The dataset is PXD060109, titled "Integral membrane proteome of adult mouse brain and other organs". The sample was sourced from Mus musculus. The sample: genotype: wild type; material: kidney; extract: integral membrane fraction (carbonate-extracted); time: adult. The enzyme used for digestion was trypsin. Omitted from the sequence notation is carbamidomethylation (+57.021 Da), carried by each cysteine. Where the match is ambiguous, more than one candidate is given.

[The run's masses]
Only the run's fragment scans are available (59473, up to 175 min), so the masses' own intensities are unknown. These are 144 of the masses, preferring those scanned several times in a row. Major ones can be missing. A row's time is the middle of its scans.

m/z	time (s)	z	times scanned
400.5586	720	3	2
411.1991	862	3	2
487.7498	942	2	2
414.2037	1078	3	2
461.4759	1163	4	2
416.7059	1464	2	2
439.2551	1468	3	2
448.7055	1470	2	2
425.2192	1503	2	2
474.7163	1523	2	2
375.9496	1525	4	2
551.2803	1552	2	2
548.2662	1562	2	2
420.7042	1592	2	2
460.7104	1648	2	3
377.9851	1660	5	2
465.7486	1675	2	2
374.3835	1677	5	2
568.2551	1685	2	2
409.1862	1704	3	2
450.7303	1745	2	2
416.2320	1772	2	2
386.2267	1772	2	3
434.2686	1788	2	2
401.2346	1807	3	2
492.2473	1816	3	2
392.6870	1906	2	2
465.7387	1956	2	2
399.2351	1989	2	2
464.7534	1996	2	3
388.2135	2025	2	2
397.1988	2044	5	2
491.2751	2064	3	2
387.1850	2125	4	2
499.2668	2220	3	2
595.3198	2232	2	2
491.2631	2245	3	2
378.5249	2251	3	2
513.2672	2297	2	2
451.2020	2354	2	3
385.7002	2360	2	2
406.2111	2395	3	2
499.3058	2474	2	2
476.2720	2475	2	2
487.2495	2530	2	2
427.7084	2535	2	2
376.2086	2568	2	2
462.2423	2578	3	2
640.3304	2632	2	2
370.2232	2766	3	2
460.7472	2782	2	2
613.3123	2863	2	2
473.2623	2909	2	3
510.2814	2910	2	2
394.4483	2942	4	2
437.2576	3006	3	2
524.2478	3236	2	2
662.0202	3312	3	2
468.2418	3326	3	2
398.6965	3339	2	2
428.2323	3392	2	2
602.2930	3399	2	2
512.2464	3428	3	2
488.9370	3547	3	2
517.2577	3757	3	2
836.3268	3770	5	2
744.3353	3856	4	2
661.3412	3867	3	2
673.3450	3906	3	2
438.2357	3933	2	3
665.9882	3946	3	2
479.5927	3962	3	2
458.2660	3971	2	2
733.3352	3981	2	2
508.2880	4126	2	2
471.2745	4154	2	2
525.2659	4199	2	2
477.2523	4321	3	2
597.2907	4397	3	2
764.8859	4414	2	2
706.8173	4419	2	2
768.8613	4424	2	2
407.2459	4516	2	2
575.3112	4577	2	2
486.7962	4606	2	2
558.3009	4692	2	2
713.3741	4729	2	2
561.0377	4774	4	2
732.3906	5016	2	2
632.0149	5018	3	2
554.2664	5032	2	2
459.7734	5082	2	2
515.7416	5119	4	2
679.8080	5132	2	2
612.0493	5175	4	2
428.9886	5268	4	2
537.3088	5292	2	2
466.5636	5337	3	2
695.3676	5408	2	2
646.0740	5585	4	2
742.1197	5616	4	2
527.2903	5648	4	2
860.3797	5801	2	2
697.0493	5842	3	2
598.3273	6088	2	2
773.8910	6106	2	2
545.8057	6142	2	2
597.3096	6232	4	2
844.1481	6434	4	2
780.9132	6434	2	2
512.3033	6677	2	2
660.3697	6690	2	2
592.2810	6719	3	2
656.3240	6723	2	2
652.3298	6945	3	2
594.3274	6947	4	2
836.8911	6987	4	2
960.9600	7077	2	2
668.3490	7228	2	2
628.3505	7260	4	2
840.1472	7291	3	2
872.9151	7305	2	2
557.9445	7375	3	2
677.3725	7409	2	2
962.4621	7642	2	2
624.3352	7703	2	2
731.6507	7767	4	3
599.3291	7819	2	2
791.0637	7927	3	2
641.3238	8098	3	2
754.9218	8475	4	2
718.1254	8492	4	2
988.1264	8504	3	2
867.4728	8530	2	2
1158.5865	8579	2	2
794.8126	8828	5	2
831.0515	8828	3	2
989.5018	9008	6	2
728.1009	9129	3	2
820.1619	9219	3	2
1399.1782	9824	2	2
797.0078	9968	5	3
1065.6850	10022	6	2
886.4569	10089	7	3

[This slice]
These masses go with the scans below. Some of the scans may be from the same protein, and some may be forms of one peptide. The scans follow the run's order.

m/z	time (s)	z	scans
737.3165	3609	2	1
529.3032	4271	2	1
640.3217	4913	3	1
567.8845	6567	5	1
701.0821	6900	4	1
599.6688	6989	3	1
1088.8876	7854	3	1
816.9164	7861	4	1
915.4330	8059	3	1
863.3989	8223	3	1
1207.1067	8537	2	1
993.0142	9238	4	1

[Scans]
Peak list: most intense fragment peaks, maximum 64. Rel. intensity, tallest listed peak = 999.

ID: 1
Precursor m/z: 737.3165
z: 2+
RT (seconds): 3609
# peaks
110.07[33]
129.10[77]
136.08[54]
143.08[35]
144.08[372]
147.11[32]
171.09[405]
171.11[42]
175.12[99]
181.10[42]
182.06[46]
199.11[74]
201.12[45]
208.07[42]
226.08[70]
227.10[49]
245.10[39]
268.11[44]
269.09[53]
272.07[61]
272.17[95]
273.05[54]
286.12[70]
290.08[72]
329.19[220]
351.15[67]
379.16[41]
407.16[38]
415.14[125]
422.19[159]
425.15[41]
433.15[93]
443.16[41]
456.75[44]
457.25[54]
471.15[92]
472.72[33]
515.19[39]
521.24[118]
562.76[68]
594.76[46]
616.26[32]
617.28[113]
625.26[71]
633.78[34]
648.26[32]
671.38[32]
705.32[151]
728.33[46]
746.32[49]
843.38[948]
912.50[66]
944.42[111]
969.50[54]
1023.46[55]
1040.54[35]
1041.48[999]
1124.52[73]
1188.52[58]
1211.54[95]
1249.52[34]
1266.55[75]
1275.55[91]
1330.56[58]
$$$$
Interpretation: unidentified

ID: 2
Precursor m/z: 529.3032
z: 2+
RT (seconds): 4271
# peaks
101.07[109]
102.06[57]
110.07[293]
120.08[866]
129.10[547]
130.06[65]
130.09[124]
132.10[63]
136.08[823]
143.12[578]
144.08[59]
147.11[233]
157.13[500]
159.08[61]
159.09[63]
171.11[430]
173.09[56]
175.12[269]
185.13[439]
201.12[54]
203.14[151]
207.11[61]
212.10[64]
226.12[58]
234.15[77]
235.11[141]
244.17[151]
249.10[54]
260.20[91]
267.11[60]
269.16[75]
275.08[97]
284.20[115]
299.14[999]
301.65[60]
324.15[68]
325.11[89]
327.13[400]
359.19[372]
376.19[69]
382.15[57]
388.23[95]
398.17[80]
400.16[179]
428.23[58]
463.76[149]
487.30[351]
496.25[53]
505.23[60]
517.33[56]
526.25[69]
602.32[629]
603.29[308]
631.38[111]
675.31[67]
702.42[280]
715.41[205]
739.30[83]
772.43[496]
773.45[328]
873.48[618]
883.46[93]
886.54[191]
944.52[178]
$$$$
Interpretation: LATGLDVNVR, 99%
Source protein: Ubiquitin carboxyl-terminal hydrolase MINDY-1 (Mindy1, Q76LS9)
Fragment assignments:
  602.32 y5
  873.48 y8
  157.13 a2
  772.43 y7
  185.13 b2
  487.30 y4
  175.12 y1
  715.41 y6
  944.52 y9
  463.76 y9-H2O^2
  388.23 y3
  428.23 y8-H2O^2
Likely interfering peptide: AVLAANGSILK/2 at m/z 528.82, with y1 147.11, b2 171.11, y2 260.20, b3 284.20, y5 517.33, y6 631.38, y7 702.42, y8 773.45, y9 886.54

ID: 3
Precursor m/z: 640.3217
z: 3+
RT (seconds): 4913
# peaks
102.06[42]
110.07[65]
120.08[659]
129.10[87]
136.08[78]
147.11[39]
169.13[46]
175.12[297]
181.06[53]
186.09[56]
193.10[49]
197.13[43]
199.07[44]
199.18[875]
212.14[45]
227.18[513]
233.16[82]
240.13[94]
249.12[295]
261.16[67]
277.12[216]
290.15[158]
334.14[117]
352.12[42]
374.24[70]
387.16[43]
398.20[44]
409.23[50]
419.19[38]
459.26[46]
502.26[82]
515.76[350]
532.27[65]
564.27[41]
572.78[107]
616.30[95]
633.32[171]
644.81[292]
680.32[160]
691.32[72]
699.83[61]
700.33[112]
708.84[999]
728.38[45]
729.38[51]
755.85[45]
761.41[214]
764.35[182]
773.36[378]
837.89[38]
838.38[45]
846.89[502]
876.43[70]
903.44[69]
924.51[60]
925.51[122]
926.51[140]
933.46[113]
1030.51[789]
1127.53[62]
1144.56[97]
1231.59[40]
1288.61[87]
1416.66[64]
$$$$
Interpretation: LLFEGAGSNPGDKTLEDR, 99%
Source protein: V-type proton ATPase subunit d 1 (Atp6v0d1, P51863)
Fragment assignments:
  708.84 y14^2
  199.18 a2
  1030.51 y9
  120.08 imm. F
  227.18 b2
  846.89 y16^2
  773.36 y15^2
  515.76 y9^2
  175.12 y1
  249.12 internal-FE-CO
  644.81 y12^2
  277.12 internal-FE
  761.41 y6
  764.35 y15-H2O^2
  633.32 y5
  680.32 y13^2
  290.15 y2
  334.14 internal-FEG
  933.46 y8
  700.33 y14-NH3^2
  572.78 y10^2
  1144.56 y10
  616.30 y11^2
  1288.61 y12
  233.16 internal-LF-CO
  374.24 b3
  876.43 y7
  903.44 y17^2
  261.16 internal-LF
  532.27 y4
  1416.66 y14
  1127.53 y10-NH3
  699.83 y14-H2O^2
  838.38 y16-NH3^2
  398.20 internal-PGDK
  102.06 imm. E
  564.27 y10-NH3^2
  1231.59 y11
  837.89 y16-H2O^2
  419.19 y3

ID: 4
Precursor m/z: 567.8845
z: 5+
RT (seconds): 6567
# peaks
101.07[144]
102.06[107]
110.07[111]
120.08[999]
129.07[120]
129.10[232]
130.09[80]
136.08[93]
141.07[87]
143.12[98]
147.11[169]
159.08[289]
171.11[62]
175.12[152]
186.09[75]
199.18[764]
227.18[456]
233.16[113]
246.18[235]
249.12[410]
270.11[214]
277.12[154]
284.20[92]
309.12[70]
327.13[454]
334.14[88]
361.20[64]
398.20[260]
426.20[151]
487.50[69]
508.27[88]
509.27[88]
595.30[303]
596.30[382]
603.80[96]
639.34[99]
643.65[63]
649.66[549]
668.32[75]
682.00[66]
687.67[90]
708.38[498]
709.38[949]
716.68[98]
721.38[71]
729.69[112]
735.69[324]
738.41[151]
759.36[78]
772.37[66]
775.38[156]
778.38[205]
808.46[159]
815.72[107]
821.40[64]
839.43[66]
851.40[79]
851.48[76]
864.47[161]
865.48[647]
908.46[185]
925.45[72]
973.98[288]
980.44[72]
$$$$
Interpretation: LLFEGAGSNPGDKTLEDRFFEHEVK, 99%
Source protein: V-type proton ATPase subunit d 1 (Atp6v0d1, P51863)
Fragment assignments:
  120.08 imm. F
  199.18 a2
  649.66 y16^3
  227.18 b2
  735.69 y19^3
  973.98 y16^2
  398.20 internal-PGDK
  246.18 y2
  129.10 y1-H2O
  270.11 internal-PGD
  778.38 y21^3
  147.11 y1
  775.38 b8
  110.07 imm. H
  102.06 imm. E
  716.68 y18^3
  603.80 y9^2
  687.67 y17^3
  334.14 internal-FEG
  130.09 y1-NH3
  759.36 y20^3
  668.32 y10^2
  925.45 y15^2
  839.43 y13^2
  821.40 y22^3

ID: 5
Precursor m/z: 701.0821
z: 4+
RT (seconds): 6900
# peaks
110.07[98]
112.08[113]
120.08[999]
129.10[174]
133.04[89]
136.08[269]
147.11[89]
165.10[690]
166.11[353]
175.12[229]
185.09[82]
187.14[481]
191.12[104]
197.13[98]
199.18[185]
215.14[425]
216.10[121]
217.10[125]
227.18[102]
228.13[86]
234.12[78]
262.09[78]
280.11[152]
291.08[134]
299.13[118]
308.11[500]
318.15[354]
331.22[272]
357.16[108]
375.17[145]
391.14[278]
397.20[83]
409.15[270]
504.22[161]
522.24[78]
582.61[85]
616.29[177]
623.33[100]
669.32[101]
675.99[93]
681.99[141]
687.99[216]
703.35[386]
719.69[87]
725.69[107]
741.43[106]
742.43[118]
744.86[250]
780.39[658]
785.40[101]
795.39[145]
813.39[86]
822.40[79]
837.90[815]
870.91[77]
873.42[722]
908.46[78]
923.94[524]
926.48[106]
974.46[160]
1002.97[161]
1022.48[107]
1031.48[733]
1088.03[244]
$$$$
Interpretation: unidentified

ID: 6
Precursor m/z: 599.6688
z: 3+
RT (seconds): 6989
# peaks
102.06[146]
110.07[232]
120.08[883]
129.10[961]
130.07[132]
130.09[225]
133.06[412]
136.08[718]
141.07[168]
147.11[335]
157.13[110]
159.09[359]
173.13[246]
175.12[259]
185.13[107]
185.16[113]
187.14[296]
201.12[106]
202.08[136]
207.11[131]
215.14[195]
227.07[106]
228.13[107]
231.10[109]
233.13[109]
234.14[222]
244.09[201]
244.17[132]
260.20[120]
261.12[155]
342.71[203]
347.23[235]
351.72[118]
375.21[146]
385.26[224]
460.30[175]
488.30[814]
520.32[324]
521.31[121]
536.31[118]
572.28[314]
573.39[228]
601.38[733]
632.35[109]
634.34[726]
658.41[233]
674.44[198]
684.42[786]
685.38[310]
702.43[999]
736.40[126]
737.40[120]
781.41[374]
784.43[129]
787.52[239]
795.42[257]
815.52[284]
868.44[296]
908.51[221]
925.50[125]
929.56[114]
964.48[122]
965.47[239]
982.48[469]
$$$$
Interpretation: RAFIITINSFGTELSK, 99%
Source protein: V-type proton ATPase subunit d 1 (Atp6v0d1, P51863)
Fragment assignments:
  702.43 b6
  129.10 y1-H2O
  120.08 imm. F
  488.30 b4
  684.42 b6-H2O
  601.38 b5
  634.34 y6
  982.48 y9
  781.41 y7
  147.11 y1
  187.14 internal-IT-CO
  868.44 y8
  815.52 b7
  173.13 internal-LS-CO
  965.47 y9-NH3
  787.52 a7
  347.23 y3
  573.39 a5
  130.09 y1-NH3
  234.14 y2
  342.71 b6-H2O^2
  215.14 internal-IT
  460.30 a4
  375.21 b3
  102.06 imm. E
  202.08 internal-NS
  964.48 y9-H2O
  351.72 b6^2
  929.56 b8
  231.10 internal-TE
  228.13 internal-IN
  201.12 internal-LS

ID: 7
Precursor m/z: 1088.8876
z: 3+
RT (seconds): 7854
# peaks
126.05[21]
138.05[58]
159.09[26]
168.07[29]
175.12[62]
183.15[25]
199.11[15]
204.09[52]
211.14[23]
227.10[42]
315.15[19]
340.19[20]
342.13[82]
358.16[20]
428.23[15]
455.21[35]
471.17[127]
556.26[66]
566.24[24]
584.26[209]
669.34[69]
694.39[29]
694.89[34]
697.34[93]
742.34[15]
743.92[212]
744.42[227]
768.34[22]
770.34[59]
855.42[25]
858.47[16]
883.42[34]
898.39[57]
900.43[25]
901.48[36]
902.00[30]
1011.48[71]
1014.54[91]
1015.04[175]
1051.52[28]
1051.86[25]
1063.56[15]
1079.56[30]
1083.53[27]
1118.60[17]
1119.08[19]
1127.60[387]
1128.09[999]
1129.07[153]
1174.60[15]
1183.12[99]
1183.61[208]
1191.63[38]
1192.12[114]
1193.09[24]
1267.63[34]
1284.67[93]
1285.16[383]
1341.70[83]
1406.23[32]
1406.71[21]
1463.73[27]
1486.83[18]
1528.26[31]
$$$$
Interpretation: IPEDEIWQPEPESLDVPARPITSTFLER, 90%
Source protein: Amine oxidase [flavin-containing] B (Maob, Q8BW75)
Fragment assignments:
  1127.60 y20^2
  744.42 y13^2 iso1
  743.92 y13^2
  584.26 b5
  1015.04 y18^2 iso1
  471.17 internal-PEDE
  1183.12 y21-NH3^2
  697.34 b6
  1284.67 y22^2
  1014.54 y18^2
  342.13 internal-PED
  1011.48 b8
  669.34 a6
  556.26 a5
  175.12 y1
  770.34 internal-PEDEIW
  1191.63 y21^2
  901.48 y16^2
  455.21 b4
  883.42 b7
  694.89 y12^2 iso1
  694.39 y12^2
  159.09 imm. W
  855.42 a7
  183.15 a2
  566.24 b5-H2O
  211.14 b2
  340.19 b3
  358.16 internal-DEI
  1119.08 y20-NH3^2
  1486.83 y13
  1118.60 y20-H2O^2
  428.23 internal-IWQ

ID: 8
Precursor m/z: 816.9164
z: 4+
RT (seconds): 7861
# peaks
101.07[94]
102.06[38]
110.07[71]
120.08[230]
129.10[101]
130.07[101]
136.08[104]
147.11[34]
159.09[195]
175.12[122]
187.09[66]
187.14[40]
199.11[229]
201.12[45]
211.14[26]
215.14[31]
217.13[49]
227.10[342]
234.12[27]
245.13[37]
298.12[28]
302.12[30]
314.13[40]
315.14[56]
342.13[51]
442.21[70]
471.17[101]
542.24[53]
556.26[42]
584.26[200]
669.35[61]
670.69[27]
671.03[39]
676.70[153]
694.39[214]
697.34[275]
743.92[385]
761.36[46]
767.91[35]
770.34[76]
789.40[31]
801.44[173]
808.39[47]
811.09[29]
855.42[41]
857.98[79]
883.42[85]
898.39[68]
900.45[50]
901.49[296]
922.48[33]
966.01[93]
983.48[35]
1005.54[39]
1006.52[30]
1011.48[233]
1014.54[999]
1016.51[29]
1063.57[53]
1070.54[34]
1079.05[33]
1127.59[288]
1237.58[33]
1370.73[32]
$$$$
Same neutral mass as scan 7, in a different charge state and at about the same time. Recurring here: that scan's b7, b8, y1, y12^2, y13^2, y16^2, y18^2 and y20^2.
Interpretation: IPEDEIWQPEPESLDVPARPITSTFLER, 99%
Source protein: Amine oxidase [flavin-containing] B (Maob, Q8BW75)
Fragment assignments:
  1014.54 y18^2
  743.92 y13^2
  227.10 internal-PE
  901.49 y16^2
  1127.59 y20^2
  697.34 b6
  1011.48 b8
  120.08 imm. F
  199.11 internal-PE-CO
  694.39 y12^2
  584.26 b5
  159.09 imm. W
  801.44 y14^2
  676.70 y18^3
  175.12 y1
  471.17 internal-PEDE
  101.07 imm. Q
  966.01 y17^2
  883.42 b7
  857.98 y15^2
  770.34 internal-PEDEIW
  669.35 a6
  1063.57 y9
  542.24 internal-PESLD
  342.13 internal-PED
  201.12 internal-SL
  556.26 a5
  855.42 a7
  187.14 internal-IT-CO
  314.13 internal-PES
  1005.54 y18-H2O^2
  102.06 imm. E
  983.48 a8
  1070.54 y19-NH3^2
  1237.58 b10
  1079.05 y19^2
  1370.73 y12-NH3
  215.14 internal-IT
  211.14 b2

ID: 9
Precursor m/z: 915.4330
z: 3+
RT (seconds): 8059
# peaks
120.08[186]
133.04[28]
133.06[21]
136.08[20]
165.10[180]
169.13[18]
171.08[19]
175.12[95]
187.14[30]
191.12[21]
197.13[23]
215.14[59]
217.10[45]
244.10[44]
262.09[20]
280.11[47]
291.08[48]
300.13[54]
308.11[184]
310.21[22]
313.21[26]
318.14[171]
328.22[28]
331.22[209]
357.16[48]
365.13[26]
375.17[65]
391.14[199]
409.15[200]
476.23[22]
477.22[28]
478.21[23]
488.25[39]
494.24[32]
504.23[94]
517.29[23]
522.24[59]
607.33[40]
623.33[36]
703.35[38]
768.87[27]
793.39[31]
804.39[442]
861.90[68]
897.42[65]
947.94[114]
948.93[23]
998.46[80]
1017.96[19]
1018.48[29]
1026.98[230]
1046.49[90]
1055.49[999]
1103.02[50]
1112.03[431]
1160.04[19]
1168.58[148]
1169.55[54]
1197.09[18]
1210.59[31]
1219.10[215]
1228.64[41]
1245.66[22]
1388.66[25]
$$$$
Interpretation: FCTLLGGTTADAMCPILEFEADRR, 99%
Source protein: V-type proton ATPase subunit d 1 (Atp6v0d1, P51863)
Fragment assignments:
  1055.49 y19^2
  804.39 y13^2
  1112.03 y20^2
  1026.98 y18^2
  1219.10 y22^2
  331.22 y2
  409.15 b3
  391.14 b3-H2O
  120.08 imm. F
  308.11 b2
  1168.58 y21^2
  947.94 y16^2
  175.12 y1
  504.23 b4-H2O
  1046.49 y19-H2O^2
  998.46 y17^2
  861.90 y14^2
  897.42 y15^2
  375.17 internal-CTL
  215.14 internal-TL
  522.24 b4
  1103.02 y20-H2O^2
  357.16 internal-CTL-H2O
  280.11 a2
  1228.64 y10-NH3
  488.25 internal-CTLL
  703.35 y11^2
  623.33 y10^2
  494.24 a4
  793.39 y6
  1210.59 y22-NH3^2
  187.14 internal-TL-CO
  328.22 internal-TLL
  133.04 imm. C(cam)
  768.87 y12^2
  313.21 y2-H2O
  1388.66 y11-NH3
  517.29 y4
  197.13 internal-TL-H2O
  310.21 internal-TLL-H2O
  1245.66 y10
  262.09 internal-CT
  1017.96 y18-H2O^2

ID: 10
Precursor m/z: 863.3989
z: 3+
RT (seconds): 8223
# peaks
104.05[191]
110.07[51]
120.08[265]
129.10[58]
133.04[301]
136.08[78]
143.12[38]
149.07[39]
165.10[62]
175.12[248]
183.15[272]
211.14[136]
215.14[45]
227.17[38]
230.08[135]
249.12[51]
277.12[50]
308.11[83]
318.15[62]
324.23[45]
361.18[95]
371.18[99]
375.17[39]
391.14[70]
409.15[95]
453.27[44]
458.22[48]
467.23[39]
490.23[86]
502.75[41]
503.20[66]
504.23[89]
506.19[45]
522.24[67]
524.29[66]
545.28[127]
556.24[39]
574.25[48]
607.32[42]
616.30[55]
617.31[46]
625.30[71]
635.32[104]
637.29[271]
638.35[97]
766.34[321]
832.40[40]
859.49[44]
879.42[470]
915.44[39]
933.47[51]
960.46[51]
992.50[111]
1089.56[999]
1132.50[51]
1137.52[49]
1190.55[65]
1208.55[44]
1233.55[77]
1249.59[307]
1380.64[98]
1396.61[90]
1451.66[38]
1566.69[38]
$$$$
Compared with scan 9, this peptide measures about 156.10 Da lighter. Recurring here: scan 9's b2, b3, b4 and y1. Shifted by that mass, divided by the ion's charge: that scan's y4 to 361.18 (y3 here), y6 to 637.29 (y5 here), y10 to 1089.56 (y9 here), y10^2 to 545.28 (y9^2 here), y11^2 to 625.30 (y10^2 here).
Interpretation: FCTLLGGTTADAMCPILEFEADR, 99%
Source protein: V-type proton ATPase subunit d 1 (Atp6v0d1, P51863)
Fragment assignments:
  1089.56 y9
  879.42 y7
  766.34 y6
  1249.59 y10
  133.04 imm. C(cam)
  183.15 internal-PI-CO
  637.29 y5
  120.08 imm. F
  175.12 y1
  104.05 imm. M
  211.14 internal-PI
  545.28 y9^2
  992.50 y8
  635.32 b5
  371.18 internal-CPI
  1380.64 y11
  361.18 y3
  409.15 b3
  504.23 b4-H2O
  490.23 y4
  308.11 b2
  625.30 y10^2
  391.14 b3-H2O
  522.24 b4
  1190.55 b12-H2O
  616.30 y10-H2O^2
  249.12 internal-EF-CO
  277.12 internal-EF
  1137.52 b11
  617.31 b5-H2O
  215.14 internal-TL
  324.23 internal-PIL
  453.27 internal-PILE
  1208.55 b12
  607.32 a5
  832.40 b8-H2O
  375.17 internal-CTL
  1566.69 y13
  227.17 internal-LL
  1451.66 y12

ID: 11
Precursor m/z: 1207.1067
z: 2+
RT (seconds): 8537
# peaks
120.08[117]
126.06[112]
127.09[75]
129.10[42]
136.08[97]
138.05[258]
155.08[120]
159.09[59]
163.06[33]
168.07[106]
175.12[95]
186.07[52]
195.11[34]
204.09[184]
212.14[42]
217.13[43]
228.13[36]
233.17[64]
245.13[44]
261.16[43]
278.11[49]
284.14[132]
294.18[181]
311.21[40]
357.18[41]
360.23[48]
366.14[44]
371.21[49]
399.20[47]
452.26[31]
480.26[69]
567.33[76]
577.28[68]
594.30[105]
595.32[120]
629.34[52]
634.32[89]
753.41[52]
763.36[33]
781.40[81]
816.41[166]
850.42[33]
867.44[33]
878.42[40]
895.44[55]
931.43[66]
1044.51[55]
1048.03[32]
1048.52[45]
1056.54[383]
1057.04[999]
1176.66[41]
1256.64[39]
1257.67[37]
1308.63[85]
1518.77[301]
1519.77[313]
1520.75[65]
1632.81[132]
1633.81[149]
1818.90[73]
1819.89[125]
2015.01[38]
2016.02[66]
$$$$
Interpretation: GPFPPVWNPITYLDNNNLWR, 99%
Source protein: Amine oxidase [flavin-containing] B (Maob, Q8BW75)
Fragment assignments:
  1056.54 y17^2
  1519.77 y12 iso1
  1518.77 y12
  294.18 internal-PPV
  816.41 y6
  1633.81 y13 iso1
  284.14 b3-H2O
  1632.81 y13
  1819.89 y14 iso1
  595.32 b6
  155.08 b2
  120.08 imm. F
  594.30 internal-PPVWN
  136.08 imm. Y
  175.12 y1
  1308.63 y10
  781.40 b7
  567.33 a6
  127.09 a2
  1818.90 y14
  480.26 internal-PPVW
  2016.02 y16 iso1
  931.43 y7
  159.09 imm. W
  895.44 b8
  1044.51 y8
  753.41 a7
  371.21 a4
  399.20 b4
  878.42 b8-NH3
  2015.01 y16
  867.44 a8
  1048.03 y17-NH3^2

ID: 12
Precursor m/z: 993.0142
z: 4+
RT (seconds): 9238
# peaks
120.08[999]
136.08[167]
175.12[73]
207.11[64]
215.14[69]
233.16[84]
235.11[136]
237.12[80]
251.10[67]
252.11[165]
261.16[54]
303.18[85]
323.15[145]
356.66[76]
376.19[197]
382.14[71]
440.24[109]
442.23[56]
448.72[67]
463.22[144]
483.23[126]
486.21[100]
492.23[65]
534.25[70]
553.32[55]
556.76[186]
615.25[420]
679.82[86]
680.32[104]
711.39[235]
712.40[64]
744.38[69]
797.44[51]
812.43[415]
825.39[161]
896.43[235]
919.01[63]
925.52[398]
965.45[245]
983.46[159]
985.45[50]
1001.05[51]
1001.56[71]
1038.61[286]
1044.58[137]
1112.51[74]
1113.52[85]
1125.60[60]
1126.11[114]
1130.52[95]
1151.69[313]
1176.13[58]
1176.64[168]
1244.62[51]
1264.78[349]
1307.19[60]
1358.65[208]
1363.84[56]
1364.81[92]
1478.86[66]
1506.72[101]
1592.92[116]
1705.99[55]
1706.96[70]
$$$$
Interpretation: NHAYEPLASFLDFITYSYMIDNVILLITGTLHQR, 99%
Source protein: V-type proton ATPase subunit d 1 (Atp6v0d1, P51863)
Fragment assignments:
  120.08 imm. F
  615.25 b5
  812.43 y7
  925.52 y8
  1264.78 y11
  1151.69 y10
  1038.61 y9
  965.45 b9-H2O
  896.43 b8
  711.39 y6
  1358.65 b12
  376.19 internal-FLD
  556.76 b10-H2O^2
  136.08 imm. Y
  252.11 b2
  825.39 b7
  983.46 b9
  323.15 b3
  463.22 internal-SFLD
  235.11 internal-AY
  483.23 b9-H2O^2
  1592.92 y14
  1126.11 y19^2 iso1
  440.24 y3
  680.32 b12^2 iso1
  486.21 b4
  1130.52 b10
  679.82 b12^2
  303.18 y2
  1113.52 b10-H2O iso1
  233.16 internal-FL-CO
  356.66 b6^2
  1112.51 b10-H2O
  175.12 y1
  382.14 internal-SYM
  215.14 internal-IT
  448.72 b8^2
  251.10 internal-YS
  492.23 b9^2
  207.11 internal-AY-CO
  919.01 y16^2
  1125.60 y19^2
  1176.13 y20^2
  1363.84 y12
  442.23 internal-IDNV
  553.32 y4
  1705.99 y15
  261.16 internal-FL

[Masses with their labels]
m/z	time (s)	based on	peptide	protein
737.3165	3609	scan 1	unassigned	-
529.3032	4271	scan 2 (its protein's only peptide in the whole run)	LATGLDVNVR	Mindy1 (rests on one peptide)
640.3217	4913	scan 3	LLFEGAGSNPGDKTLEDR	Atp6v0d1
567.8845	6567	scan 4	LLFEGAGSNPGDKTLEDRFFEHEVK	Atp6v0d1
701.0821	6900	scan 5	unassigned	-
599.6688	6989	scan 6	RAFIITINSFGTELSK	Atp6v0d1
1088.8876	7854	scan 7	IPEDEIWQPEPESLDVPARPITSTFLER	Maob
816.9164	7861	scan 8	IPEDEIWQPEPESLDVPARPITSTFLER	Maob
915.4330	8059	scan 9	FCTLLGGTTADAMCPILEFEADRR	Atp6v0d1
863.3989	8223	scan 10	FCTLLGGTTADAMCPILEFEADR	Atp6v0d1
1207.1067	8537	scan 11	GPFPPVWNPITYLDNNNLWR	Maob
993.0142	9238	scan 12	NHAYEPLASFLDFITYSYMIDNVILLITGTLHQR	Atp6v0d1

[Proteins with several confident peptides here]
- Scans 3, 4, 6, 9, 10 and 12: 6 peptides of V-type proton ATPase subunit d 1 (Atp6v0d1, P51863). These scans cover residues 87-120, 196-234 and 276-300 of its 351 residues.
- Scans 7, 8 and 11: 2 peptides of Amine oxidase [flavin-containing] B (Maob, Q8BW75). These scans cover residues 101-120 and 457-484 of its 520 residues.